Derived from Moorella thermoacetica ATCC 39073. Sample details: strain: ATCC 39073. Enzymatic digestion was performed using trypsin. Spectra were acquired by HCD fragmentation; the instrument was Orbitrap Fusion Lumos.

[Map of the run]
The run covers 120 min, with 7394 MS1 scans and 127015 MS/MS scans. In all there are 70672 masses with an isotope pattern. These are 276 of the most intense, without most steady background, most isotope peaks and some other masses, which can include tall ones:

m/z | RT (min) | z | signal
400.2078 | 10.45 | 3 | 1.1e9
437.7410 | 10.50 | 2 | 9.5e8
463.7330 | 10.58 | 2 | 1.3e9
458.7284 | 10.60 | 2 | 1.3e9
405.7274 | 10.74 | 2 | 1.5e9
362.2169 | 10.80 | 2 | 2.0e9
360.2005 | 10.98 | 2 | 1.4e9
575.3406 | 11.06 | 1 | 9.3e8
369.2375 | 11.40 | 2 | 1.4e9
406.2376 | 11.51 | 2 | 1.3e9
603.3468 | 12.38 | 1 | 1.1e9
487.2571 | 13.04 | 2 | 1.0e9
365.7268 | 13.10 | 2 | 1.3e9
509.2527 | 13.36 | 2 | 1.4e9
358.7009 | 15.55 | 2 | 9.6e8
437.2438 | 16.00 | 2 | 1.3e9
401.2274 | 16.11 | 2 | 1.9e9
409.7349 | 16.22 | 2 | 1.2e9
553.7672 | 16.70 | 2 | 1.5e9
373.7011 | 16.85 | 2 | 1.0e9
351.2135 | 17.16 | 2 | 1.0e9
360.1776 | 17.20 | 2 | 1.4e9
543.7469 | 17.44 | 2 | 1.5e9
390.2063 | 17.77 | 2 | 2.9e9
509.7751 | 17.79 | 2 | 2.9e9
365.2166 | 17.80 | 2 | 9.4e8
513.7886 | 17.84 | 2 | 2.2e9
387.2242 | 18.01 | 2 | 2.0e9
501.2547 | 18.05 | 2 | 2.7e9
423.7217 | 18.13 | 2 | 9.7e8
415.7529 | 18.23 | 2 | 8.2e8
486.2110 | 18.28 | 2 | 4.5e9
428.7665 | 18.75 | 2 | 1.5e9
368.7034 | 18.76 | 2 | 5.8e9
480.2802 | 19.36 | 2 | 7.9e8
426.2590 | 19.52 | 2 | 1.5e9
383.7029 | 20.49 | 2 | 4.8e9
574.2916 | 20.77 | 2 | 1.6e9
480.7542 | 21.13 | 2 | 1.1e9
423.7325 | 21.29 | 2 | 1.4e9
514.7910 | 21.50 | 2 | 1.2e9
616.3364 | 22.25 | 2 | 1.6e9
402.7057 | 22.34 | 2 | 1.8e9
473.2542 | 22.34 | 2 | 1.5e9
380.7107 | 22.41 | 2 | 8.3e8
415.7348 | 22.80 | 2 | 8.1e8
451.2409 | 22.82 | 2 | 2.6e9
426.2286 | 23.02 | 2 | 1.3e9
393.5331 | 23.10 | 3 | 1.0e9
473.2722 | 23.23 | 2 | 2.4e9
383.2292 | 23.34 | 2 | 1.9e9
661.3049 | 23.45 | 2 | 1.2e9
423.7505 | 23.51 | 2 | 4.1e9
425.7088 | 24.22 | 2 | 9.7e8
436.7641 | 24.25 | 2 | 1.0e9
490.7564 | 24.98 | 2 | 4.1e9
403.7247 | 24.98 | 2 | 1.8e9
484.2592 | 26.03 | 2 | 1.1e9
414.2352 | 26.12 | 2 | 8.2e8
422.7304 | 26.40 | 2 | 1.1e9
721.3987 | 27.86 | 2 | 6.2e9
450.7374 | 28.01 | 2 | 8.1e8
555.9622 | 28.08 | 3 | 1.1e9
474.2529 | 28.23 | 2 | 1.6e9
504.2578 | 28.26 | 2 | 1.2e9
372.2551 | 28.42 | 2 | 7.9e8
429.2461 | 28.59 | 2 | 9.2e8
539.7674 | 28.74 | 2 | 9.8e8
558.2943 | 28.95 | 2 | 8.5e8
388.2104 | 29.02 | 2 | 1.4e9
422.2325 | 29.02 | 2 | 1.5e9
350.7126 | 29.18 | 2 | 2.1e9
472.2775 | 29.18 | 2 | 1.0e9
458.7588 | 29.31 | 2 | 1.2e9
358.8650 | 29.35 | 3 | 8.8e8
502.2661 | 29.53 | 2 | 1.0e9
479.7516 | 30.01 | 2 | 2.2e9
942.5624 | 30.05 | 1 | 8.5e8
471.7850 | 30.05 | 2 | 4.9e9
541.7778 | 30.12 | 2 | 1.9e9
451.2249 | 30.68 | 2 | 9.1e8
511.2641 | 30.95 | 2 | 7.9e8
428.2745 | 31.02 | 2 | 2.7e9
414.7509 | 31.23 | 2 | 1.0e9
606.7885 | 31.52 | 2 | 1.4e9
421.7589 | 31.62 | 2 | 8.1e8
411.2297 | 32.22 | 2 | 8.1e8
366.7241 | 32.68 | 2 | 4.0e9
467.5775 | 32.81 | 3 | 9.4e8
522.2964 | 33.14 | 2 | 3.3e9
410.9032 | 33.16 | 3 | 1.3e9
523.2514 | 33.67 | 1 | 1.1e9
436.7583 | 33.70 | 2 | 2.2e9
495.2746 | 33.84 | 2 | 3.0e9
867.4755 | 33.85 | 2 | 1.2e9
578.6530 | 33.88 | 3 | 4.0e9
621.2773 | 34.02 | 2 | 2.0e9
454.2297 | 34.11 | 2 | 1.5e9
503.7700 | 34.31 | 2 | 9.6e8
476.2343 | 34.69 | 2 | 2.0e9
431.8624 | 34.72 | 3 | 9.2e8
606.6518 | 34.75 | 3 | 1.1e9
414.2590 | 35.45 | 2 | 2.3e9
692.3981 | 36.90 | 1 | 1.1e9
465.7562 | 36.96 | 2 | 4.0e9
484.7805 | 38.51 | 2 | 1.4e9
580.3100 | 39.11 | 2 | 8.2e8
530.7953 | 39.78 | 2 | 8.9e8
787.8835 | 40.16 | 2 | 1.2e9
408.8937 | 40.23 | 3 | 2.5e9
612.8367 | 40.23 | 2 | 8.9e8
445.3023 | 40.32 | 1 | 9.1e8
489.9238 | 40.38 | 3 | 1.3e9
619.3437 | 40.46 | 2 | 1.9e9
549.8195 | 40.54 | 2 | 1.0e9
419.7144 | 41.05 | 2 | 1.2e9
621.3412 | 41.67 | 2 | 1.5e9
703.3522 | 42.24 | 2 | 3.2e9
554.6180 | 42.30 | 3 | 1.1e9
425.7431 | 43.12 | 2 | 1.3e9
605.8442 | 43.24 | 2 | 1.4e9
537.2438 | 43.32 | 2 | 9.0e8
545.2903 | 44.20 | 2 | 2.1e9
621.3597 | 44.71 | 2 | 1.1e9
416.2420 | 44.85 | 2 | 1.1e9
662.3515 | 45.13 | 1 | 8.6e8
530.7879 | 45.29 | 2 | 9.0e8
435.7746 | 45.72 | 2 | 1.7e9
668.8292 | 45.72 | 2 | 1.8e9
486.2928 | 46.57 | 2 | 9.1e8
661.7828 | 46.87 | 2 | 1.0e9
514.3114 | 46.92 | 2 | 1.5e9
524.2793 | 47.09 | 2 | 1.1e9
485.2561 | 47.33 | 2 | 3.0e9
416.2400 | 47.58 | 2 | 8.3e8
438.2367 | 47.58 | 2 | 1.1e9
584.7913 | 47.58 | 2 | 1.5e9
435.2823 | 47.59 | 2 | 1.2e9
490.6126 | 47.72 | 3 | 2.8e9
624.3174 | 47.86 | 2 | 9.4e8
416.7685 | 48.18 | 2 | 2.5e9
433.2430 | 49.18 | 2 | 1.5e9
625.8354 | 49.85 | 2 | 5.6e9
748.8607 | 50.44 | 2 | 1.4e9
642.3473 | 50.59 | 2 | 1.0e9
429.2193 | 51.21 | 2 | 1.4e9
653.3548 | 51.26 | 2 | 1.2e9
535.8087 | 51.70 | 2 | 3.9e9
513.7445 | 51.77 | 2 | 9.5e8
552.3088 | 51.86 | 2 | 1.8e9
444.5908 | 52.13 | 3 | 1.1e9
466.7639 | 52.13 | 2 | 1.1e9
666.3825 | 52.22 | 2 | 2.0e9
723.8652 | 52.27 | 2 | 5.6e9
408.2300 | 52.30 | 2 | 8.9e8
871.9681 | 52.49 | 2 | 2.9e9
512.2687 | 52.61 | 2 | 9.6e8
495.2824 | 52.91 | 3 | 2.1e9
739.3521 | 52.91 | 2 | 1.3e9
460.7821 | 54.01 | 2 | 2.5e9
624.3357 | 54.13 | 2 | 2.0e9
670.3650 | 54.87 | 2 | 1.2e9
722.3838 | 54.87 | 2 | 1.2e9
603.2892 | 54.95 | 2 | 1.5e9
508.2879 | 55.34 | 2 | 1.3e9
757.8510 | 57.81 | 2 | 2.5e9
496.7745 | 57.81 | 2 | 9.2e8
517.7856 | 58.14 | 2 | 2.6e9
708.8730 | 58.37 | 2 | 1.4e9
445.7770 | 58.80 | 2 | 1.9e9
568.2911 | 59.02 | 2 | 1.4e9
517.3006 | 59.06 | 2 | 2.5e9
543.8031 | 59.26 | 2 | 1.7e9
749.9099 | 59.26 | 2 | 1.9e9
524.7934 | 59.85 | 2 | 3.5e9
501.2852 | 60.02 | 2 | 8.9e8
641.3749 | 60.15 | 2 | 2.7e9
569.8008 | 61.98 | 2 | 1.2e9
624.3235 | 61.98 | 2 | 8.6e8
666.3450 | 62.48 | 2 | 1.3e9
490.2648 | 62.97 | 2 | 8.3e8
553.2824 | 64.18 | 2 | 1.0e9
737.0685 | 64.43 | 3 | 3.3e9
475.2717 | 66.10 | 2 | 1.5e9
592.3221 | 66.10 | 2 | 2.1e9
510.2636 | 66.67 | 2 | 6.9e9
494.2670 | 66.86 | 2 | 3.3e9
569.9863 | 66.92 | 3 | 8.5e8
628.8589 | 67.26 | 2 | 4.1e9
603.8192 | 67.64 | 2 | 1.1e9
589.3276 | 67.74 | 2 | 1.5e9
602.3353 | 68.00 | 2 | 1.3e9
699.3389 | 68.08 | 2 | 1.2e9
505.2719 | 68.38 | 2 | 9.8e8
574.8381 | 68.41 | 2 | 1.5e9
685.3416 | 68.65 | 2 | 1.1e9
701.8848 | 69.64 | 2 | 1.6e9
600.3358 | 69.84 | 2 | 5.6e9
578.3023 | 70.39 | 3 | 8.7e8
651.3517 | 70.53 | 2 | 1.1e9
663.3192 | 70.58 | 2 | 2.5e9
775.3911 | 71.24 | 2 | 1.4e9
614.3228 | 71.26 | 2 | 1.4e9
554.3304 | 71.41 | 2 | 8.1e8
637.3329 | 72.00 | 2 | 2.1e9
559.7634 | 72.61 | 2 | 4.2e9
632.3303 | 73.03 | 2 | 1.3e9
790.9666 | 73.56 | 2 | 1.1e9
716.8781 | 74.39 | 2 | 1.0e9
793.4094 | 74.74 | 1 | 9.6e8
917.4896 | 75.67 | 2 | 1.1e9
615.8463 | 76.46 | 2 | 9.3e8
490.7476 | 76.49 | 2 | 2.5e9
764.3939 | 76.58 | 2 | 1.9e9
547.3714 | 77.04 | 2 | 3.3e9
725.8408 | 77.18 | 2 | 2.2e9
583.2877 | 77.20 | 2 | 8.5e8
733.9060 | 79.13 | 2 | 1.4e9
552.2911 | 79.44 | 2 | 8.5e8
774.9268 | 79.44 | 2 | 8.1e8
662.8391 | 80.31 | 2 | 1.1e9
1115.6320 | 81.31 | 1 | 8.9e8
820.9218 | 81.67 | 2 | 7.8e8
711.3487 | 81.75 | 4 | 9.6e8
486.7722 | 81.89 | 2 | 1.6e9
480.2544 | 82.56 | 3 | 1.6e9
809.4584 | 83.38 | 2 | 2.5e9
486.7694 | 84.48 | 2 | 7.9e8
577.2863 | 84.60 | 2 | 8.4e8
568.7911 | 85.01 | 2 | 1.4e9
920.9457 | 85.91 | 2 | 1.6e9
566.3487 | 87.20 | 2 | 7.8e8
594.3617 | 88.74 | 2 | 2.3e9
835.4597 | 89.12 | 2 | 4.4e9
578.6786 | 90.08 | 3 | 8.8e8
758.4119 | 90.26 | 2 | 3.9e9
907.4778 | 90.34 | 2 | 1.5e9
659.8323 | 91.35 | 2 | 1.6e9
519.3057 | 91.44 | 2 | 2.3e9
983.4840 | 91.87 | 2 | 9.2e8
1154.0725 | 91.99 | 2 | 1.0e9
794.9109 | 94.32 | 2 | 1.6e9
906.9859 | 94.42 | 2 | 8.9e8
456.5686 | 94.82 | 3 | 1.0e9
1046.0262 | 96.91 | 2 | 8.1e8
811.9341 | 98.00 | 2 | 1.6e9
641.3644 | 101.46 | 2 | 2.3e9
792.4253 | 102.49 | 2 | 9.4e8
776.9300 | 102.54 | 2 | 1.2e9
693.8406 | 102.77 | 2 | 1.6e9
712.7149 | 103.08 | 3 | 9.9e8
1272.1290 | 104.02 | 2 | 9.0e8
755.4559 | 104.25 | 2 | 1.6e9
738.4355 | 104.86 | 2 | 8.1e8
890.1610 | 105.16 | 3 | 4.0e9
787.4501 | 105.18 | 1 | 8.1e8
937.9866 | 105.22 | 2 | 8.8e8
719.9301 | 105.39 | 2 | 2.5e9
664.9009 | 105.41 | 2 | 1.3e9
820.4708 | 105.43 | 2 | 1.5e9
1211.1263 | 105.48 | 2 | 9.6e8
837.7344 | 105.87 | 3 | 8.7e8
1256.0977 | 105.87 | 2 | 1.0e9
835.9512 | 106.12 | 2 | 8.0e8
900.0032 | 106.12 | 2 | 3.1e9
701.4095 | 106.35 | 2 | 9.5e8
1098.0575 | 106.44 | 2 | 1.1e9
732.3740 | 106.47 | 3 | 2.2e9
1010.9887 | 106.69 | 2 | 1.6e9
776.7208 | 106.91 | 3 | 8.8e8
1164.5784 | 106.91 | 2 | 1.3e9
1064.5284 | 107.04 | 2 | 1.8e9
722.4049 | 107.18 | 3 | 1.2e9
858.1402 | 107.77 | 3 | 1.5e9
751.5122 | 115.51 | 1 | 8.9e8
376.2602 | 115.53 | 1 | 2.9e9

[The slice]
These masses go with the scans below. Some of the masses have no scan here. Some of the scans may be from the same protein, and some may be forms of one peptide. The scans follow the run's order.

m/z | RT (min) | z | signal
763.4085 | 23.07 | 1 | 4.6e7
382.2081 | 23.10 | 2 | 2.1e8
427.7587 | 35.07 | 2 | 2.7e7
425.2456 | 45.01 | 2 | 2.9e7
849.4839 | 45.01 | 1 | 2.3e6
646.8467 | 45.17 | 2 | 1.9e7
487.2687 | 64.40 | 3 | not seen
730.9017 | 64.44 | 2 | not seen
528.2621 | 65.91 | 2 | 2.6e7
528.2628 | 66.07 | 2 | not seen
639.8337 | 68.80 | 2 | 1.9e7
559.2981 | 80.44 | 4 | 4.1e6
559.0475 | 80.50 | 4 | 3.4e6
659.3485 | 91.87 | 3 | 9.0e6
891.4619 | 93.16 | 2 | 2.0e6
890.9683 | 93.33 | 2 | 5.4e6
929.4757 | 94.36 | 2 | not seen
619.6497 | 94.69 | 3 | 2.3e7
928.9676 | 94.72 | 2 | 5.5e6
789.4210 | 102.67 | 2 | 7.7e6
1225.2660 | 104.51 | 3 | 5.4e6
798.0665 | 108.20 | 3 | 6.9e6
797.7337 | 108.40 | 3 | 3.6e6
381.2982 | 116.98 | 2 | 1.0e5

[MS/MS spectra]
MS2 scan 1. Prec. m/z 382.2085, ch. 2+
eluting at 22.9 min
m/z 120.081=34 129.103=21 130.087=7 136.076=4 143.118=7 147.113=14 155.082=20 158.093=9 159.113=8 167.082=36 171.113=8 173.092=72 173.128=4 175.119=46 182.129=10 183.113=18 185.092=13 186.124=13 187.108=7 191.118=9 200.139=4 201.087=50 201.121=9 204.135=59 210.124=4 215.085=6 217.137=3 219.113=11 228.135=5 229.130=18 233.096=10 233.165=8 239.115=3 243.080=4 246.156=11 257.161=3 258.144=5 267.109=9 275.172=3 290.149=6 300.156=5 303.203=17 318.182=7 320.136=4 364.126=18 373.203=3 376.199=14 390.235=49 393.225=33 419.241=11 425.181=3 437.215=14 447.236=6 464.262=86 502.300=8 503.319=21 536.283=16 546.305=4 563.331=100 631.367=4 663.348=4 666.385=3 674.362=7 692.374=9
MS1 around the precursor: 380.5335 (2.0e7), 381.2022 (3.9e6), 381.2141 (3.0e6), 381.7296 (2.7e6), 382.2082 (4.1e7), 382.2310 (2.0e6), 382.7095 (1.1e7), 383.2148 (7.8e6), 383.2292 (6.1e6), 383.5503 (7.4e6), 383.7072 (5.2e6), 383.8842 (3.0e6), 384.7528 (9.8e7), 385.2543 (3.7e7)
Peaks accounted for:
ion	m/z
y1	175.119
y2	246.156
y3	393.225
y4	464.262
y5	563.331
y6	692.374
b2	201.087
b3	300.156
y1-NH3	158.093
y2-NH3	229.130
y3-NH3	376.199
y4-NH3	447.236
y5-NH3	546.305
y6-H2O	674.362
a2	173.092
prec-H2O^2	373.203
int(VA-CO)	143.118
int(VA)	171.113
int(AF-CO)	191.118
int(AF)	219.113
int(AFA)	290.149
int(VAF)	318.182
immonium F	120.081
Possible peptides: {"AEVAFAR": "near certain, 99%"}

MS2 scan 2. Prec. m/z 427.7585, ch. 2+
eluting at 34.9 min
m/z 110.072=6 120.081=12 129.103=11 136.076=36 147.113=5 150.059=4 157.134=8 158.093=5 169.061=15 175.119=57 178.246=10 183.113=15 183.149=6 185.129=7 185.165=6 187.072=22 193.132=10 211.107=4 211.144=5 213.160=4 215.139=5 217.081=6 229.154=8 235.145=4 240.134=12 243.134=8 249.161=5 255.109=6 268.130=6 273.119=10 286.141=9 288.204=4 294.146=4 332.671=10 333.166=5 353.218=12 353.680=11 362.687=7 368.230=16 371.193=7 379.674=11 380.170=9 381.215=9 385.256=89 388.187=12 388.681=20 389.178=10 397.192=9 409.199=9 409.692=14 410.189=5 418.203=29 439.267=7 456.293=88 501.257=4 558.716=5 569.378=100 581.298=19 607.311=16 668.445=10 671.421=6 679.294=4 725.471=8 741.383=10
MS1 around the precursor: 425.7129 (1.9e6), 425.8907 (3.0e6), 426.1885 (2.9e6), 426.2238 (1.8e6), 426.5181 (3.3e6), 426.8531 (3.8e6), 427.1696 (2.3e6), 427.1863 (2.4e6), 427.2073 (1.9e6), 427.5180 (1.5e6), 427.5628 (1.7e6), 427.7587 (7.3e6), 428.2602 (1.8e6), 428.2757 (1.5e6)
Peaks accounted for:
ion	m/z
y1	175.119
y2	288.204
y3	385.256
y4	456.293
y5	569.378
y6	668.445
y7	725.471
b2	187.072
b3	286.141
y1-NH3	158.093
y3-NH3	368.230
y4-NH3	439.267
b2-H2O	169.061
b3-H2O	268.130
b4-H2O	381.215
int(LA-CO)	157.134
int(PI-CO)	183.149
int(LA)	185.129
int(VL-CO)	185.165
int(PI)	211.144
int(VL)	213.160
Possible peptides: {"EGVLAPIR": "near certain, 99%"}

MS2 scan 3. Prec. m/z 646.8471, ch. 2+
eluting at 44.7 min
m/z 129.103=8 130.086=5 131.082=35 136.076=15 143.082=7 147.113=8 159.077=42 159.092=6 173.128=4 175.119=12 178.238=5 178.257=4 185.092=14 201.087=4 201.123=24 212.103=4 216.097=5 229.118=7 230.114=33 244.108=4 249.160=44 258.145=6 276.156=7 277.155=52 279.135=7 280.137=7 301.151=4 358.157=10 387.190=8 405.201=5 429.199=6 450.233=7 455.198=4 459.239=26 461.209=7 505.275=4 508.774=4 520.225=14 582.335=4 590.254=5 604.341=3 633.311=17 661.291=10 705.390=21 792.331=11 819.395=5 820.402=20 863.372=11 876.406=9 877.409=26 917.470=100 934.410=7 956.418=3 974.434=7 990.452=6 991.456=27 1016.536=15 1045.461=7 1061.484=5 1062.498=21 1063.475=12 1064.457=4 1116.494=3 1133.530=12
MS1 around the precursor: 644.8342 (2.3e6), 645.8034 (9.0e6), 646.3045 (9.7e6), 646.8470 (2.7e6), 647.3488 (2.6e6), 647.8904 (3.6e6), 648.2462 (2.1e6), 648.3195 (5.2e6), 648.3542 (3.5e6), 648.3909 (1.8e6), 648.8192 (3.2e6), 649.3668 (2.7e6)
Peaks accounted for:
ion	m/z
y1	175.119
y4	505.275
y5	604.341
y6	705.390
y8	917.470
y8^2	459.239
y9	1016.536
y9^2	508.774
b2	277.155
y8-H2O^2	450.233
a2	249.160
immonium Y	136.076
Possible peptides: {"YLVPDTVQTTR": "near certain, 99%"}
Probable second peptide in the scan: SAAANGWLDEEK, 2+, precursor 645.80. Ions: y1 147.113, b2 159.077, b3 230.114, y2 276.156, b4 301.151, y3 405.201, y4 520.225, y5 633.311, y6 819.395, y7 876.406, y8 990.452, y9 1061.484

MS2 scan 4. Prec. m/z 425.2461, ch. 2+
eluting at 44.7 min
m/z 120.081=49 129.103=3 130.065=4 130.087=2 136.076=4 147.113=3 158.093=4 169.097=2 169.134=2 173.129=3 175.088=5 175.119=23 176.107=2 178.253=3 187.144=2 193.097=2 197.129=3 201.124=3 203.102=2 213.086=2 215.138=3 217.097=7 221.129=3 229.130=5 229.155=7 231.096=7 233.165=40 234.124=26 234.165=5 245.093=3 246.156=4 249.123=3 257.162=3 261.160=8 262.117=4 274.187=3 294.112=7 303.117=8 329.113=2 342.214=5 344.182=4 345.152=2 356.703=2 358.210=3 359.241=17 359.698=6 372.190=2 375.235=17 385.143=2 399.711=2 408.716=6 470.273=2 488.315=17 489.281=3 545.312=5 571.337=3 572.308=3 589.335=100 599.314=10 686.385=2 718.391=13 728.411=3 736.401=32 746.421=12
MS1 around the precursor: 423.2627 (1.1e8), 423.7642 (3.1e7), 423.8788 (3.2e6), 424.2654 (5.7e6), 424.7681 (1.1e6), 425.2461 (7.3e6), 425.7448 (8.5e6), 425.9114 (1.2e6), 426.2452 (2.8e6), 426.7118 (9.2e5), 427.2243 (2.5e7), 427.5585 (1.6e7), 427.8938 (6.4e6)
Peaks accounted for:
ion	m/z
y1	175.119
y2	246.156
y3	359.241
y5	589.335
y6	736.401
b2	261.160
y1-NH3	158.093
y2-NH3	229.130
y3-NH3	342.214
y4-H2O	470.273
y5-NH3	572.308
y6-H2O	718.391
y6-H2O^2	359.698
a2	233.165
int(TE-CO)	203.102
int(TE-H2O)	213.086
int(FT-CO)	221.129
int(TE)	231.096
int(FT)	249.123
int(TEL)	344.182
immonium F	120.081
Possible peptides: {"LFTELAR": "very likely, 95%"}

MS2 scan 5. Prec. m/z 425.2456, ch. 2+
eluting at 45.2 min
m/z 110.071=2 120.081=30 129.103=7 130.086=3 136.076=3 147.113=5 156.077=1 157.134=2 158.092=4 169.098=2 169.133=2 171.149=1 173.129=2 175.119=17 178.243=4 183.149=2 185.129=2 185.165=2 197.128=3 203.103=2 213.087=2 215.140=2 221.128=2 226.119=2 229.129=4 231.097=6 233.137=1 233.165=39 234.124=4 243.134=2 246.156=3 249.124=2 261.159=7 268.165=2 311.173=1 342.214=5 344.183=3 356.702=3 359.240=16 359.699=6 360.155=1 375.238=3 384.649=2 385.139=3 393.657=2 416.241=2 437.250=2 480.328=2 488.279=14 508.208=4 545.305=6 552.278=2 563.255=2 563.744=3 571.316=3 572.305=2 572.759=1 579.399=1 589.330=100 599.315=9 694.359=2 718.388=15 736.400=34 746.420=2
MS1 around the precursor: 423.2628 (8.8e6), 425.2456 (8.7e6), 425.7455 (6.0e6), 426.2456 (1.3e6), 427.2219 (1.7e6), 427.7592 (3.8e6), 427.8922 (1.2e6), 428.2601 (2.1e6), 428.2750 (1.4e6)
The same precursor as scan 4. Recurring here: that scan's b2, y1, y2, y3, y5 and y6.
Peaks accounted for:
ion	m/z
y1	175.119
y2	246.156
y3	359.240
y4	488.279
y5	589.330
y6	736.400
b2	261.159
y1-NH3	158.092
y2-NH3	229.129
y3-NH3	342.214
y5-H2O	571.316
y5-NH3	572.305
y6-H2O	718.388
y6-H2O^2	359.699
a2	233.165
prec-H2O^2	416.241
int(LA-CO)	157.134
int(LA)	185.129
int(TE-CO)	203.103
int(TE-H2O)	213.087
int(EL-CO)	215.140
int(FT-CO)	221.128
int(TE)	231.097
int(EL)	243.134
int(FT)	249.124
int(TEL)	344.183
immonium F	120.081
Possible peptides: {"LFTELAR": "near certain, 99%"}

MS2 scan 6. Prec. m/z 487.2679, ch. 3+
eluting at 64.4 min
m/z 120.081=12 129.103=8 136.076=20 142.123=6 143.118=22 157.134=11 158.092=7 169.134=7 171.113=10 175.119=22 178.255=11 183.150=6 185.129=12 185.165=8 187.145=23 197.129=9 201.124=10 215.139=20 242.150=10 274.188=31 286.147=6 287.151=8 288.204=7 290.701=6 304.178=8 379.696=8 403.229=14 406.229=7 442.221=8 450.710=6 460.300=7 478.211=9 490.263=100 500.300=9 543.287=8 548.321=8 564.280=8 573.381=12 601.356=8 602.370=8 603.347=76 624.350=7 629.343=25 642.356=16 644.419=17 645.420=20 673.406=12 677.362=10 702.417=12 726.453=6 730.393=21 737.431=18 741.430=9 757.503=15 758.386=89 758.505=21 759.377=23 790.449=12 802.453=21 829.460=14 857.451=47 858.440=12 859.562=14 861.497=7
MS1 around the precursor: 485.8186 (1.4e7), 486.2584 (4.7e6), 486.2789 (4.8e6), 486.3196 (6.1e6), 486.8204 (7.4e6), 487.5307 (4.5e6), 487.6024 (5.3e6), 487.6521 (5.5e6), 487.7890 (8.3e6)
Peaks accounted for:
ion	m/z
y1	175.119
y2	274.188
y3	403.229
y4	490.263
y5	603.347
y6	702.417
b2	304.178
b4	500.300
b5	629.343
b6	758.386
b6^2	379.696
b7	857.451
y1-NH3	158.092
b2-NH3	287.151
a6	730.393
a7	829.460
int(PV-CO)	169.134
int(PV)	197.129
int(IS)	201.124
immonium F	120.081
Possible peptides: {"FRPVEEVISEVR": "near certain, 99%"}

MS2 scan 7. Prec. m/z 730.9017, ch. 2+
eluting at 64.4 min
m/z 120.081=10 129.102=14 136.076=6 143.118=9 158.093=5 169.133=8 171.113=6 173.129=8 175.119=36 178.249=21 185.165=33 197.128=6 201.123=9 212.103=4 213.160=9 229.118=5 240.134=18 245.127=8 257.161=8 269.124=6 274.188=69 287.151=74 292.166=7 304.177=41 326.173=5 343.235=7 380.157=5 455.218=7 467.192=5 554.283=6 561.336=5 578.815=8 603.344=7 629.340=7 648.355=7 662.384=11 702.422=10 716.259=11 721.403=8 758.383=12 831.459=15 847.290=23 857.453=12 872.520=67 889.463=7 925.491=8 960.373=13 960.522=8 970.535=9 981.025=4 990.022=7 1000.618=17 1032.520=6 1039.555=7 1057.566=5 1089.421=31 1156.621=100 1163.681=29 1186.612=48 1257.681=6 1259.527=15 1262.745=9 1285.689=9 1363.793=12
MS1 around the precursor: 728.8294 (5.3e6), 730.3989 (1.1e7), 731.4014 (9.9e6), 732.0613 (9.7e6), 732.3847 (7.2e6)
Peaks accounted for:
ion	m/z
y1	175.119
y2	274.188
y5	603.344
y6	702.422
y7	831.459
y10	1156.621
y10^2	578.815
b2	304.177
b5	629.340
b6	758.383
b7	857.453
b8	970.535
b9	1057.566
b10	1186.612
b11	1285.689
y1-NH3	158.093
y2-NH3	257.161
y11-NH3^2	648.355
b2-NH3	287.151
b9-H2O	1039.555
a11	1257.681
int(PV-CO)	169.133
int(IS-CO)	173.129
int(VI-CO)	185.165
int(PV)	197.128
int(IS)	201.123
int(VI)	213.160
int(VE)	229.118
int(PVE)	326.173
int(PVEE)	455.218
int(PVEEV)	554.283
immonium F	120.081
Possible peptides: {"FRPVEEVISEVR with an M+1 precursor": "near certain, 99%"}

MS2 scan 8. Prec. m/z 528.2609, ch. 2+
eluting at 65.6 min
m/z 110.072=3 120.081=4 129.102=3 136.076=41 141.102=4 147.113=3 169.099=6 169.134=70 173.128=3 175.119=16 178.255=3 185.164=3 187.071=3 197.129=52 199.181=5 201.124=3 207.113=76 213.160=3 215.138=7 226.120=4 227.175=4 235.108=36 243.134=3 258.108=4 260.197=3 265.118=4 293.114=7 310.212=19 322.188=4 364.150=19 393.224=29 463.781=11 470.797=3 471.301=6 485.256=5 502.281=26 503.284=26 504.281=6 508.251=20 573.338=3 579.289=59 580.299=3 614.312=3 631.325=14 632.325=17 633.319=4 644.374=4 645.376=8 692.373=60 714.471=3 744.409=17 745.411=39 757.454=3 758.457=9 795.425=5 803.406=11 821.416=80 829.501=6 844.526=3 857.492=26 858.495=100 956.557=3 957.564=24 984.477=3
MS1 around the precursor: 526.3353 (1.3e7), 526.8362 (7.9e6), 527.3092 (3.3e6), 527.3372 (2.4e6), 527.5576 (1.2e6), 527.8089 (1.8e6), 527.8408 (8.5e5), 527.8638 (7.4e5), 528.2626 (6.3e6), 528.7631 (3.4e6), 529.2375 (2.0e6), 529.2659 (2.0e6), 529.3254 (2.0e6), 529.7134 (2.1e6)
Peaks accounted for:
ion	m/z
y1	175.119
y2	322.188
y3	393.224
y4	508.251
y5	579.289
y6	692.373
y7	821.416
y8	984.477
b2	235.108
b3	364.150
y7-H2O	803.406
a2	207.113
int(AD)	187.071
int(EI-CO)	215.138
int(EI)	243.134
int(ADA)	258.108
int(YE-CO)	265.118
int(YE)	293.114
immonium F	120.081
immonium Y	136.076
Possible peptides: {"AYEIADAFR": "near certain, 99%"}

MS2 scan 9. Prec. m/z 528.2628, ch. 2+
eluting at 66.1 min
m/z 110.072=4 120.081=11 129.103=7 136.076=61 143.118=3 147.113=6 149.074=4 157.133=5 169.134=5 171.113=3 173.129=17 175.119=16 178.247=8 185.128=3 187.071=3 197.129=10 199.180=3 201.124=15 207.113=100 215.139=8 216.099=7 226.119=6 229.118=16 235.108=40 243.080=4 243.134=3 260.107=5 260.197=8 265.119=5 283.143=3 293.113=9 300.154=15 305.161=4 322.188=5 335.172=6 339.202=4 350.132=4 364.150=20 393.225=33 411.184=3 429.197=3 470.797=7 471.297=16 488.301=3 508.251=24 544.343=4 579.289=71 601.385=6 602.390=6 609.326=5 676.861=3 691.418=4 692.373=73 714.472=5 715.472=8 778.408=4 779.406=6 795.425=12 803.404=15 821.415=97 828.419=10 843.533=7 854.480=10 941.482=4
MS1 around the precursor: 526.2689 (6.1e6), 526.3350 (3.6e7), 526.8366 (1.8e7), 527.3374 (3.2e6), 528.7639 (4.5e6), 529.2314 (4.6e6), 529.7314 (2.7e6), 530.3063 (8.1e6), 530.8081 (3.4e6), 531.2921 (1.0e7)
The same precursor as scan 8 and at about the same time. Shared peaks include that scan's b3, y1, y2, y3, y4, y5, y6 and y7.
Peaks accounted for:
ion	m/z
y1	175.119
y2	322.188
y3	393.225
y4	508.251
y5	579.289
y6	692.373
y7	821.415
b2	235.108
b3	364.150
y2-NH3	305.161
y7-H2O	803.404
a2	207.113
int(IA-CO)	157.133
int(IA)	185.128
int(AD)	187.071
int(EI-CO)	215.139
int(EI)	243.134
int(YE-CO)	265.119
int(YE)	293.113
int(IAD)	300.154
int(EIAD)	429.197
immonium F	120.081
immonium Y	136.076
Possible peptides: {"AYEIADAFR": "near certain, 99%"}

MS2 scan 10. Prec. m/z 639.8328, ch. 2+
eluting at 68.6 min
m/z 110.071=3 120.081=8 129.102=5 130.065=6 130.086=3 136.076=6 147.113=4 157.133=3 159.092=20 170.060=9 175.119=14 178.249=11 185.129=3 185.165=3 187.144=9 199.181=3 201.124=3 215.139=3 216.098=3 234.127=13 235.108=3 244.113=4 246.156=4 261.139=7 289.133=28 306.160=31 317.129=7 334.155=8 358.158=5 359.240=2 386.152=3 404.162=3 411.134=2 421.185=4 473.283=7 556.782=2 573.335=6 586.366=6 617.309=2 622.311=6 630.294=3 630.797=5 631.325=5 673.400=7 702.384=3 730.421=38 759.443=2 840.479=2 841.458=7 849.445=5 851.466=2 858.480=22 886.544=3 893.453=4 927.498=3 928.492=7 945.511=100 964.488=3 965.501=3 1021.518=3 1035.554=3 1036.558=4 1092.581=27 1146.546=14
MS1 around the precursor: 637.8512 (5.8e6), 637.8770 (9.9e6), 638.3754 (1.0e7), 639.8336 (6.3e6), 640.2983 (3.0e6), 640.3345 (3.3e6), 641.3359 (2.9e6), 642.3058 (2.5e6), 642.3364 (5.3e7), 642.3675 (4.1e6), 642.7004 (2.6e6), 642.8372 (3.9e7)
Peaks accounted for:
ion	m/z
y1	175.119
y2	246.156
y3	359.240
y4	473.283
y5	586.366
y6	673.400
y7	730.421
y8	858.480
y9	945.511
y10	1092.581
b2	334.155
b3	421.185
y8-NH3	841.458
y9-H2O	927.498
y9-NH3	928.492
a2	306.160
prec-NH3^2	631.325
int(IA-CO)	157.133
int(IA)	185.129
int(SL)	201.124
int(SQ)	216.098
int(FS)	235.108
immonium F	120.081
immonium W	159.092
Possible peptides: {"WFSQGSLNIAR": "near certain, 99%"}

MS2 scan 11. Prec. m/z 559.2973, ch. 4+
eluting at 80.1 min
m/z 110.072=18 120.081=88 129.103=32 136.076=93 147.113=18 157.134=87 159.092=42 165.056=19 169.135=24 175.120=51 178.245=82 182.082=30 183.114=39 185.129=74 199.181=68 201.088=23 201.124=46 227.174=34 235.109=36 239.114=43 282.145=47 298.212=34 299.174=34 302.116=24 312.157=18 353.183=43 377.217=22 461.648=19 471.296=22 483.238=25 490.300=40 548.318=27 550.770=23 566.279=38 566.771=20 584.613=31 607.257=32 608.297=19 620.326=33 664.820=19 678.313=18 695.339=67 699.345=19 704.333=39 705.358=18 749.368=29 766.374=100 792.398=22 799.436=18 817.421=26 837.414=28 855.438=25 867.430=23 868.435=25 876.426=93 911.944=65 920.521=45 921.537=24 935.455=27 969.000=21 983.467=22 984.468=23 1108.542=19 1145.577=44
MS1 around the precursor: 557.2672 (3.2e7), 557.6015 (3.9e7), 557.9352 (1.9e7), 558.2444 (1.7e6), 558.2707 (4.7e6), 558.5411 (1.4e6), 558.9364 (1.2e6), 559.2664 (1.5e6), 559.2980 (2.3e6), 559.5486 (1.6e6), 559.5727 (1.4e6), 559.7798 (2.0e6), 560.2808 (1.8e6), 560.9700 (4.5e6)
Peaks accounted for:
ion	m/z
y1	147.113
y5	620.326
y6	749.368
y7	935.455
y9	1145.577
y11^2	699.345
y14^2	876.426
y14^3	584.613
y15^2	911.944
y15^3	608.297
b2	185.129
b3	298.212
y1-H2O	129.103
y14-H2O^2	867.430
a2	157.134
immonium H	110.072
immonium W	159.092
Possible peptides: {"IALIAPAWHDPLWESEKEK with an M+1 precursor": "near certain, 99%"}

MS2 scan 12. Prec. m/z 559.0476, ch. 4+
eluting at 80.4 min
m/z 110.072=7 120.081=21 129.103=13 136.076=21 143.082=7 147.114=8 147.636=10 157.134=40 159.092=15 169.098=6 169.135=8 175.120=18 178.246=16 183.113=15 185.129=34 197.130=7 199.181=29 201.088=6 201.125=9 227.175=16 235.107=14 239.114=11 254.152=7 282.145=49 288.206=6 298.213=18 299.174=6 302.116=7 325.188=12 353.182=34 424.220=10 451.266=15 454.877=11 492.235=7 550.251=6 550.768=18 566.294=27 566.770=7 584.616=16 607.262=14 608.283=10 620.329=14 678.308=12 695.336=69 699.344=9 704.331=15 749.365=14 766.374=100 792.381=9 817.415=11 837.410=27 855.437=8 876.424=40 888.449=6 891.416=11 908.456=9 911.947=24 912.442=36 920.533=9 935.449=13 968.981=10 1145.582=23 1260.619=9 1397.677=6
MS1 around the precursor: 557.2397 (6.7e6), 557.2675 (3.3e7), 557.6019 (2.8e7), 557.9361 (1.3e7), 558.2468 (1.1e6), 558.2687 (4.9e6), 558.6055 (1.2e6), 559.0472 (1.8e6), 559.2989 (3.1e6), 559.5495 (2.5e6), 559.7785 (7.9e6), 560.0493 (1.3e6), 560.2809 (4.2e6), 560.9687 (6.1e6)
Peaks accounted for:
ion	m/z
y1	147.114
y5	620.329
y6	749.365
y7	935.449
y9	1145.582
y10	1260.619
y11	1397.677
y11^2	699.344
y12^2	792.381
y14^2	876.424
y14^3	584.616
y15^2	911.947
b2	185.129
b3	298.213
y1-H2O	129.103
a2	157.134
int(PAWH)	492.235
int(PAWHD)	607.262
immonium H	110.072
immonium W	159.092
y15^2 iso1	912.442
Possible peptides: {"IALIAPAWHDPLWESEKEK": "near certain, 99%"}

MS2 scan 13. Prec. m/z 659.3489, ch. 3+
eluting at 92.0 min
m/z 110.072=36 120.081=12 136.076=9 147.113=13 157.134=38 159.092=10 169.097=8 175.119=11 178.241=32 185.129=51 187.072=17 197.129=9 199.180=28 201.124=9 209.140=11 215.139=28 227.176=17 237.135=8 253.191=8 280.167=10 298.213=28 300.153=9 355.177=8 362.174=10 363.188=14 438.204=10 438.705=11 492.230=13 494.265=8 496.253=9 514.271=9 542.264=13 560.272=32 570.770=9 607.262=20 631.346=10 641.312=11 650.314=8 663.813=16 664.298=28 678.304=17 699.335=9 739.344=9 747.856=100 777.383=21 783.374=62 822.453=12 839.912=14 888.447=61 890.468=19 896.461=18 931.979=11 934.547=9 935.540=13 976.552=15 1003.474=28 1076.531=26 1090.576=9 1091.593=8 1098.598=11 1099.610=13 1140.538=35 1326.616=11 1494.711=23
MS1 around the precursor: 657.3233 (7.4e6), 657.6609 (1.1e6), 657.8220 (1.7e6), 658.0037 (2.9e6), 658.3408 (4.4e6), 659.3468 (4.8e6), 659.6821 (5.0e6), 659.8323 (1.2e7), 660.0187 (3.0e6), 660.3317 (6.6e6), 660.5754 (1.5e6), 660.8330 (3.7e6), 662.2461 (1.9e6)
Compared with scan 12, the neutral mass is about 257.14 Da lighter. The peaks in common include that scan's b2, b3 and y1. Moved by the same mass: that scan's y5 to 363.188 (y3 here), y6 to 492.230 (y4 here), y7 to 678.304 (y5 here), y9 to 888.447 (y7 here), y10 to 1003.474 (y8 here).
Peaks accounted for:
ion	m/z
y1	147.113
y3	363.188
y4	492.230
y5	678.304
y7	888.447
y8	1003.474
y9	1140.538
y9^2	570.770
y10	1326.616
y10^2	663.813
y11^2	699.335
y12	1494.711
y12^2	747.856
y13^2	783.374
y14^2	839.912
y15^2	896.461
y16^2	931.979
b2	185.129
b3	298.213
y12-NH3^2	739.344
a2	157.134
int(AP)	169.097
int(LI-CO)	199.180
int(LI)	227.176
int(PAW)	355.177
int(PAWHD)	607.262
immonium H	110.072
immonium W	159.092
Possible peptides: {"IALIAPAWHDPLWESEK": "near certain, 99%"}
Probable second peptide in the scan: EIGELIADAMEK, 2+, precursor 659.83. Ions: b3 300.153, y6 664.298, y7 777.383, y8 890.468, y10 1076.531

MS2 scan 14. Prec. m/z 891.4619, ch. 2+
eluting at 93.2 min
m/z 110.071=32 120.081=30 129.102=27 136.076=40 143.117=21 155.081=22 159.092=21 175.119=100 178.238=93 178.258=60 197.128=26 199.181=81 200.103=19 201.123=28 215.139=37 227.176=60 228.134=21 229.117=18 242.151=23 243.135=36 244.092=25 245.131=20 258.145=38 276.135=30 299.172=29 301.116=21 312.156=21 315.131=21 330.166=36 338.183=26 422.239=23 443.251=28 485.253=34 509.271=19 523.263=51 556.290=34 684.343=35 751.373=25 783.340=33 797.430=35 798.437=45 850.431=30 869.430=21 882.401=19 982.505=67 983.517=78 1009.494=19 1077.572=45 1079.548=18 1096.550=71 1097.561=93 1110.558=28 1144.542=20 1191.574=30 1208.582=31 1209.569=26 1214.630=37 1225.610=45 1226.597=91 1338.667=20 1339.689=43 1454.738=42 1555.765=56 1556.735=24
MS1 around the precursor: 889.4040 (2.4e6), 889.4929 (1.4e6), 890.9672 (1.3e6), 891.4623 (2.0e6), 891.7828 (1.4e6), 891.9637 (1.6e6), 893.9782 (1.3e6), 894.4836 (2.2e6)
Peaks accounted for:
ion	m/z
y1	175.119
y2	338.183
y3	485.253
y4	556.290
y5	684.343
y6	797.430
y8	982.505
y9	1096.550
y10	1225.610
y11	1338.667
b2	227.176
b4	443.251
y9-NH3	1079.548
y10-NH3	1208.582
a2	199.181
int(GQL)	299.172
int(ENG)	301.116
int(LTD-H2O)	312.156
int(LTD)	330.166
immonium F	120.081
immonium Y	136.076
y6 iso1	798.437
y8 iso1	983.517
y9 iso1	1097.561
Possible peptides: {"LLTDLENGQLQAFYR with an M+1 precursor": "very likely, 85%"}

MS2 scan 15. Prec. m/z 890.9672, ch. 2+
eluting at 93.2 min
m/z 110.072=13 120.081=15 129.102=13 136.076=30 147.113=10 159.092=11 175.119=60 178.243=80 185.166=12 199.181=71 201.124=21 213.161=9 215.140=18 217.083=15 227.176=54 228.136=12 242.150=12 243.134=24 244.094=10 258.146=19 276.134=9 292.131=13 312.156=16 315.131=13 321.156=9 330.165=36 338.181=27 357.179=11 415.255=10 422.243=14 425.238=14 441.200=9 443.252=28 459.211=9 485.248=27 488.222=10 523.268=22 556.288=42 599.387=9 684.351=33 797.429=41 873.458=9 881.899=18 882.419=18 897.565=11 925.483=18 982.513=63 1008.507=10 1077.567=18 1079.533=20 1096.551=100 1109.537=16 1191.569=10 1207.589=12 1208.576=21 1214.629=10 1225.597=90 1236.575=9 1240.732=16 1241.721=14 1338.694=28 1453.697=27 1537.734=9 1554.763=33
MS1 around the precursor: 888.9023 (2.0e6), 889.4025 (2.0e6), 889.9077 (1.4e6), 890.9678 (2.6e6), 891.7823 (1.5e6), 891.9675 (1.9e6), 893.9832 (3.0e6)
Peaks accounted for:
ion	m/z
y1	175.119
y2	338.181
y3	485.248
y4	556.288
y5	684.351
y6	797.429
y7	925.483
y8	982.513
y9	1096.551
y10	1225.597
y11	1338.694
y12	1453.697
y13	1554.763
b2	227.176
b4	443.252
y2-NH3	321.156
y9-NH3	1079.533
y10-H2O	1207.589
y10-NH3	1208.576
y13-NH3	1537.734
b4-H2O	425.238
a2	199.181
a4	415.255
int(LT)	215.140
int(TD)	217.083
int(QL)	242.150
int(LE)	243.134
int(EN)	244.094
int(LTD-H2O)	312.156
int(LTD)	330.165
int(LEN)	357.179
int(TDLE)	459.211
immonium F	120.081
immonium Y	136.076
Possible peptides: {"LLTDLENGQLQAFYR": "near certain, 99%"}

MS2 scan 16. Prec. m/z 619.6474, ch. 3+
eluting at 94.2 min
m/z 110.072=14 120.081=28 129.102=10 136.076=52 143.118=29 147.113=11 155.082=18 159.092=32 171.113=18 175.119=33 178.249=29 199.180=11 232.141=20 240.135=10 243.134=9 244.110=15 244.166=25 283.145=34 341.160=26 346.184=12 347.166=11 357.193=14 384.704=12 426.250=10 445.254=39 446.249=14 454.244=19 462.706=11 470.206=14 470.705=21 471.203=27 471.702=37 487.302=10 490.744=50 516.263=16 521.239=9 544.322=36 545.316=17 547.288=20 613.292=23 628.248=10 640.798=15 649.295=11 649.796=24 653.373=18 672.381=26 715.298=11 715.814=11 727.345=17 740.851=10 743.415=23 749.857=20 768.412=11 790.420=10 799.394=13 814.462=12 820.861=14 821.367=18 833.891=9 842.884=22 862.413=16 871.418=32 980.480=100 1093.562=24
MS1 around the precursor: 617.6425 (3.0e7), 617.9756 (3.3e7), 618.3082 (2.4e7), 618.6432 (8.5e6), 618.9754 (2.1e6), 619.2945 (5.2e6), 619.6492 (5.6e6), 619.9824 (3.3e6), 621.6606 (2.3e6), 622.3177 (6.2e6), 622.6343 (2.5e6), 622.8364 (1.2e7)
Peaks accounted for:
ion	m/z
y1	175.119
y5	653.373
y6^2	384.704
y8	980.480
y8^2	490.744
y9	1093.562
y9^2	547.288
a2	283.145
int(PGW)	341.160
int(GWL)	357.193
int(PGWL)	454.244
immonium H	110.072
immonium F	120.081
immonium Y	136.076
immonium W	159.092
Possible peptides: {"FYPGWLLPDDHELVR": "very likely, 90%"}

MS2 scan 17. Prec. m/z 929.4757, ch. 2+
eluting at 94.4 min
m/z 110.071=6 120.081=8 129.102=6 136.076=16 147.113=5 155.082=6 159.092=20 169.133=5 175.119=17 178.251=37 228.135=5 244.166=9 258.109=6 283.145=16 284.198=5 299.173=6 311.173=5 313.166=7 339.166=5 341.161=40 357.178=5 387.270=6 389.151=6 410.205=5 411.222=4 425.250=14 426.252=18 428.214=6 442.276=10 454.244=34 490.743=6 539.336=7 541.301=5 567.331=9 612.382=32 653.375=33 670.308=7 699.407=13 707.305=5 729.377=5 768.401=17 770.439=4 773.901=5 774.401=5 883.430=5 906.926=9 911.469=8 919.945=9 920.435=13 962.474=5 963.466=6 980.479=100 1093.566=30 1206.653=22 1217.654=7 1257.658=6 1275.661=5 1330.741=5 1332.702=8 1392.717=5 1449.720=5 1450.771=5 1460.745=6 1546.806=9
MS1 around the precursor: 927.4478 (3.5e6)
Peaks accounted for:
ion	m/z
y1	175.119
y3	387.270
y5	653.375
y6	768.401
y7	883.430
y8	980.479
y8^2	490.743
y9	1093.566
y10	1206.653
y11	1392.717
y13	1546.806
y13^2	773.901
y8-H2O	962.474
y8-NH3	963.466
a2	283.145
int(PG)	155.082
int(PGW)	341.161
int(PGWL)	454.244
int(PGWLL)	567.331
int(PDDHEL)	707.305
immonium H	110.071
immonium F	120.081
immonium Y	136.076
immonium W	159.092
y13^2 iso1	774.401
Possible peptides: {"FYPGWLLPDDHELVR with an M+1 precursor": "near certain, 99%"}

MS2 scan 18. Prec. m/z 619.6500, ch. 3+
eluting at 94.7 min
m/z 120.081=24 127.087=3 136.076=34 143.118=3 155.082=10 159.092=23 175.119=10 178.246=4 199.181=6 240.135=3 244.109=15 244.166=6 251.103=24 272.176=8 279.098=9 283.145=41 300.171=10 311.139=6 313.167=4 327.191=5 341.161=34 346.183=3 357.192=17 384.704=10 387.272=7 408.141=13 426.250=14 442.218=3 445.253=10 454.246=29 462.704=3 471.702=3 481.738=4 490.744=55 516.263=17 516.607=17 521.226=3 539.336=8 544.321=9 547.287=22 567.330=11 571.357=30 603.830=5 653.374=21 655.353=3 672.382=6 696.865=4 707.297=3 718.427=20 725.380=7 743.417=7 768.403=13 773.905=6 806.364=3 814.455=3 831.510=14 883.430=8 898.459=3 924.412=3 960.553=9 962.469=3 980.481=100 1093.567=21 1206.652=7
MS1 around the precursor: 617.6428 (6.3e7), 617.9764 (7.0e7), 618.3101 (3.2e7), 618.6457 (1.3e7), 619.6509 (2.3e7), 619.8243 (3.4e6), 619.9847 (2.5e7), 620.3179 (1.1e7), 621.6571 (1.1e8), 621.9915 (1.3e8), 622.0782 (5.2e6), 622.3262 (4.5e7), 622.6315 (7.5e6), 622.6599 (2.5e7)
Same precursor as scan 16 and at about the same time. Shared peaks include that scan's y1, y5, y6^2, y8, y8^2, y9 and y9^2.
Peaks accounted for:
ion	m/z
y1	175.119
y3	387.272
y5	653.374
y5^2	327.191
y6	768.403
y6^2	384.704
y7	883.430
y7^2	442.218
y8	980.481
y8^2	490.744
y9	1093.567
y9^2	547.287
y10	1206.652
y10^2	603.830
y11^2	696.865
y12^2	725.380
y13^2	773.905
b2	311.139
y8-H2O	962.469
y8-H2O^2	481.738
a2	283.145
int(PG-CO)	127.087
int(PG)	155.082
int(GW)	244.109
int(WL-CO)	272.176
int(WL)	300.171
int(PGW)	341.161
int(GWL)	357.192
int(PGWL)	454.246
int(PGWLL)	567.330
int(PDDHEL)	707.297
immonium F	120.081
immonium Y	136.076
immonium W	159.092
Possible peptides: {"FYPGWLLPDDHELVR": "near certain, 99%"}
Probable second peptide in the scan: DYELFPSVIR, 2+, precursor 619.82. Ions: b2 279.098, b3 408.141, b4 521.226, y5 571.357, y6 718.427, y7 831.510, y8 960.553

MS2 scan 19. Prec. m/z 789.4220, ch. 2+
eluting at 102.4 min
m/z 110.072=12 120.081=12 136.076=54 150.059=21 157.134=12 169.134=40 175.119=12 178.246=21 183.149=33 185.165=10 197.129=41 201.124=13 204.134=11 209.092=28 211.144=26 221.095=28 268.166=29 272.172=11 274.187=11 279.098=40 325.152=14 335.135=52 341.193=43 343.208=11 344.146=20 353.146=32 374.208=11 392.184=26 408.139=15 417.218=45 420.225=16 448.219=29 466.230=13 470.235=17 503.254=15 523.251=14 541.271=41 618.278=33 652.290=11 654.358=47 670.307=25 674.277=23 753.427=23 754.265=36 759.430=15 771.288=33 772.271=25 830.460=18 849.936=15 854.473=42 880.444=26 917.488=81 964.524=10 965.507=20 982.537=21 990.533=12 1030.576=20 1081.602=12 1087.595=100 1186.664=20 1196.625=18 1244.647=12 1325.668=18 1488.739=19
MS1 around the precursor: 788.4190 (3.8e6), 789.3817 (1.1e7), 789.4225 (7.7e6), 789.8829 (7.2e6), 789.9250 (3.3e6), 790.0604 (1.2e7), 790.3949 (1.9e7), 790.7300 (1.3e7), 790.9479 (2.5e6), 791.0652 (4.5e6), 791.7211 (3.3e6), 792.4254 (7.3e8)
Peaks accounted for:
ion	m/z
y1	175.119
y2	272.172
y3	343.208
y8	830.460
y9	917.488
y10	1030.576
y11	1087.595
y12	1186.664
b2	279.098
b3	392.184
int(MTAL)	417.218
immonium Y	136.076
Possible peptides: {"YDLVGISAMTALAPR": "near certain, 99%"}
Probable second peptide in the scan: EPGSLGEPLYEDVQTVLAEHGK, 3+, precursor 790.06. Ions: y2 204.134, y3 341.193, y4 470.235, y5 541.271, y6 654.358, b7 670.307, y7 753.427, y8 854.473, b9 880.444, y9 982.537, y10 1081.602, y11 1196.625, y12 1325.668, y13 1488.739

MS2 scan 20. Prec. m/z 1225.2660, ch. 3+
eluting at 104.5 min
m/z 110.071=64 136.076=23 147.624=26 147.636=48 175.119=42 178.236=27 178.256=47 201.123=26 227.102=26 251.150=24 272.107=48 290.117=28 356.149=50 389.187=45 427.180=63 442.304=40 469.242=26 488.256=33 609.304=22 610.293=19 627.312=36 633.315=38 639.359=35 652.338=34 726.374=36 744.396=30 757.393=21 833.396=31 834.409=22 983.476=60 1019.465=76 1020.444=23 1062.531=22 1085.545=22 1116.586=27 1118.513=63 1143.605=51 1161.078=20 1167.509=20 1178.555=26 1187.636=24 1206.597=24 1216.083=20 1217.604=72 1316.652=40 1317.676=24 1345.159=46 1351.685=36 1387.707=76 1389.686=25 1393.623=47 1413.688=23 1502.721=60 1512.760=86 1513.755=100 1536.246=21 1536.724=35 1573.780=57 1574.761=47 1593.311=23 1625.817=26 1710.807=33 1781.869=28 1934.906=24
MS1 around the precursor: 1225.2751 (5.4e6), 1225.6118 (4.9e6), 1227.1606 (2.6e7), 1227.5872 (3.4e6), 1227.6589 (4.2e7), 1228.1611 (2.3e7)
Peaks accounted for:
ion	m/z
y1	175.119
y5	633.315
y7	833.396
y9	1019.465
y10	1118.513
y11	1217.604
y11^2	609.304
y12	1316.652
y13	1387.707
y14	1502.721
y15	1573.780
y16	1710.807
y17	1781.869
y22^2	1161.078
y26^2	1345.159
y27^2	1413.688
y30^2	1536.246
b3	290.117
b4	389.187
b5	488.256
b10	983.476
b14	1351.685
b22^2	1085.545
b24^2	1178.555
b3-H2O	272.107
b11-H2O	1062.531
int(PE)	227.102
int(PEE)	356.149
int(PEEA)	427.180
immonium H	110.071
Possible peptides: {"GTMVVLGGMHPSALPEEAIAHADAVVVGEAEGSWQR with an M+2 precursor": "very likely, 90%"}

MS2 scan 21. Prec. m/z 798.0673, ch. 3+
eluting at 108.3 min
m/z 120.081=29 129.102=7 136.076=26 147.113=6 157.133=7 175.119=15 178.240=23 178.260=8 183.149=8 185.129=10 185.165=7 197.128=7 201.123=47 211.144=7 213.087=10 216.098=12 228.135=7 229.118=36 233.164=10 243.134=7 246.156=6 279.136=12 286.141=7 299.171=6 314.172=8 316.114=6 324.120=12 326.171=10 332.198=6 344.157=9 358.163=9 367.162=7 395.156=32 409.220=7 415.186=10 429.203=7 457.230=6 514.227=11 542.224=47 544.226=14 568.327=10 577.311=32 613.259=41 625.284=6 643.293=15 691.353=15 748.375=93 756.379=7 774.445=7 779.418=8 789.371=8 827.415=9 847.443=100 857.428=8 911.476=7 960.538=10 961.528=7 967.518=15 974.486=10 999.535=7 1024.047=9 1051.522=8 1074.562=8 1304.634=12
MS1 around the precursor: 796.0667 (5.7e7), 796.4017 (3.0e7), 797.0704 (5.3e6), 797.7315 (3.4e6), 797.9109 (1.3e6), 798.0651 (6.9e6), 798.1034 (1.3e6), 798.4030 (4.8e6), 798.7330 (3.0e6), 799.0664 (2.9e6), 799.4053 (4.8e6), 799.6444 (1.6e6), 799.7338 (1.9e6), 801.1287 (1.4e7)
Peaks accounted for:
ion	m/z
y1	175.119
y2	246.156
y3	409.220
y5	577.311
y6	691.353
y7	748.375
y8	847.443
y10	1074.562
y12	1304.634
b2	229.118
b3	358.163
b4	415.186
b5	544.226
b6	643.293
b7	756.379
b8	827.415
b9	974.486
b6-H2O	625.284
a2	201.123
int(IA-CO)	157.133
int(IA)	185.129
int(NI)	228.135
int(LE)	243.134
int(GEV)	286.141
int(EGE)	316.114
int(IAF)	332.198
immonium F	120.081
immonium Y	136.076
Possible peptides: {"DLEGEVIAFIDDNIVGNPAYAR with an M+1 precursor": "near certain, 99%"}

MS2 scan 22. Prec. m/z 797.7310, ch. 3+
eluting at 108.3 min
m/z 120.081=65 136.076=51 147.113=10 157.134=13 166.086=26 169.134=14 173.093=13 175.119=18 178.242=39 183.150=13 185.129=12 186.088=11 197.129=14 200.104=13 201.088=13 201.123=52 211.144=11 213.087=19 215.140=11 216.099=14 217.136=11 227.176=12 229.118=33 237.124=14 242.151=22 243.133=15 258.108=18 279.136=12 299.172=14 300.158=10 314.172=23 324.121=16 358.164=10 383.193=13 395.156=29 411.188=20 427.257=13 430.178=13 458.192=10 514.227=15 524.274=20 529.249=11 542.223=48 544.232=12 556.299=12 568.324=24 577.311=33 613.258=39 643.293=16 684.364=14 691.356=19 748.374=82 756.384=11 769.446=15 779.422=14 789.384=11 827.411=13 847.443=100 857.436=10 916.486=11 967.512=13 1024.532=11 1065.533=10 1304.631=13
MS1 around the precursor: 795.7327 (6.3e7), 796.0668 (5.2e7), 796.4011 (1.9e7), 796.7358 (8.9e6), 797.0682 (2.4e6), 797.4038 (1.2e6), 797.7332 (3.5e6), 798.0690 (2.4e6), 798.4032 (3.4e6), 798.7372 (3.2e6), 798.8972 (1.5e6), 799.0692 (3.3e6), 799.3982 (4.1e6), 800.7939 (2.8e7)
Peaks accounted for:
ion	m/z
y1	175.119
y5	577.311
y6	691.356
y7	748.374
y8	847.443
y12	1304.631
b2	229.118
b3	358.164
b5	544.232
b6	643.293
b7	756.384
b8	827.411
a2	201.123
int(LEG)	300.158
int(IDDN)	458.192
immonium F	120.081
immonium Y	136.076
Possible peptides: {"DLEGEVIAFIDDNIVGNPAYAR": "near certain, 99%"}

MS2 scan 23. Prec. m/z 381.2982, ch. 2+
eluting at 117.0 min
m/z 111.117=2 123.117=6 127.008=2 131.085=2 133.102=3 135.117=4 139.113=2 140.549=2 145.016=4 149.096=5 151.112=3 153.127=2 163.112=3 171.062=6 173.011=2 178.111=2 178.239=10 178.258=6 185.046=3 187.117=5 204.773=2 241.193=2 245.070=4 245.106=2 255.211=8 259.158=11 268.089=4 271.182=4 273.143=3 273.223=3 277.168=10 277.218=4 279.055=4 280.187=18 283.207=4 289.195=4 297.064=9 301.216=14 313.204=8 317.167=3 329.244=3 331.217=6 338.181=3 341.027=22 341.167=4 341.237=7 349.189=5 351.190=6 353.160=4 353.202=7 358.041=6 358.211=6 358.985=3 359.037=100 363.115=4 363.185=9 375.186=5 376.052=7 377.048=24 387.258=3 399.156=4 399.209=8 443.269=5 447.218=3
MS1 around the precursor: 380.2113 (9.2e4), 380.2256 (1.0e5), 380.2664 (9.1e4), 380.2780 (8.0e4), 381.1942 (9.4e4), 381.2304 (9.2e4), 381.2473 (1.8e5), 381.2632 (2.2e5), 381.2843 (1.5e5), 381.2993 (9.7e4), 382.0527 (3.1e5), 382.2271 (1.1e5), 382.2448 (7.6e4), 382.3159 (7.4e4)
Peaks accounted for: -
Possible peptides: no confident match

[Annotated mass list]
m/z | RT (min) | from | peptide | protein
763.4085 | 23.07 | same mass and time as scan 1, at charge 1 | AEVAFAR | Peptidase M20 (Q2RKL1)
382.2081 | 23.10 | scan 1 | AEVAFAR | Peptidase M20 (Q2RKL1)
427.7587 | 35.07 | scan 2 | EGVLAPIR | Peptidase M20 (Q2RKL1)
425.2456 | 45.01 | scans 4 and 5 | LFTELAR | Radical SAM (Q2RK91)
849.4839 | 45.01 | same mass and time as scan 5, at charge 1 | LFTELAR | Radical SAM (Q2RK91)
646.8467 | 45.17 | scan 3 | YLVPDTVQTTR | Radical SAM (Q2RK91)
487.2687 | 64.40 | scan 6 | FRPVEEVISEVR | Radical SAM (Q2RK91)
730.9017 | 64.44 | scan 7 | FRPVEEVISEVR with an M+1 precursor | Radical SAM (Q2RK91)
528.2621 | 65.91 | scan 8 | AYEIADAFR | Radical SAM (Q2RK91)
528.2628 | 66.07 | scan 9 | AYEIADAFR | Radical SAM (Q2RK91)
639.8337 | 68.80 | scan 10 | WFSQGSLNIAR | Radical SAM (Q2RK91)
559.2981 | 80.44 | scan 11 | IALIAPAWHDPLWESEKEK with an M+1 precursor | Radical SAM (Q2RK91)
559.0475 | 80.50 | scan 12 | IALIAPAWHDPLWESEKEK | Radical SAM (Q2RK91)
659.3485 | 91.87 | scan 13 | IALIAPAWHDPLWESEK | Radical SAM (Q2RK91)
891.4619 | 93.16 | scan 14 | LLTDLENGQLQAFYR with an M+1 precursor | Radical SAM (Q2RK91)
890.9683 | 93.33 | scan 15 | LLTDLENGQLQAFYR | Radical SAM (Q2RK91)
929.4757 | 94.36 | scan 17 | FYPGWLLPDDHELVR with an M+1 precursor | Peptidase M20 (Q2RKL1)
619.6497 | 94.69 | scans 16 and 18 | FYPGWLLPDDHELVR | Peptidase M20 (Q2RKL1)
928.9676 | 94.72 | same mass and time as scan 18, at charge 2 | FYPGWLLPDDHELVR | Peptidase M20 (Q2RKL1)
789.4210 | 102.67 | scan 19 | YDLVGISAMTALAPR | Radical SAM (Q2RK91)
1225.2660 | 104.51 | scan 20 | GTMVVLGGMHPSALPEEAIAHADAVVVGEAEGSWQR with an M+2 precursor | Radical SAM (Q2RK91)
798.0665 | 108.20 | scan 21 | DLEGEVIAFIDDNIVGNPAYAR with an M+1 precursor | Radical SAM (Q2RK91)
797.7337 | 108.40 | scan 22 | DLEGEVIAFIDDNIVGNPAYAR | Radical SAM (Q2RK91)
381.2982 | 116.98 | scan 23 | unknown | -

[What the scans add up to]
- Scans 1, 2, 16, 17 and 18: 3 peptides of Peptidase M20 (Moth_0710, Q2RKL1). These scans cover residues 261-268, 283-289 and 305-319 of its 394 residues.
- Scans 3, 4, 5, 6, 7, 8, 9, 10, 11, 12, 13, 14, 15, 19, 20, 21 and 22: 11 peptides of Radical SAM (Moth_0831, Q2RK91). These scans cover residues 3-21, 58-81, 84-134, 157-167, 188-221, 223-229 and 236-246 of its 444 residues.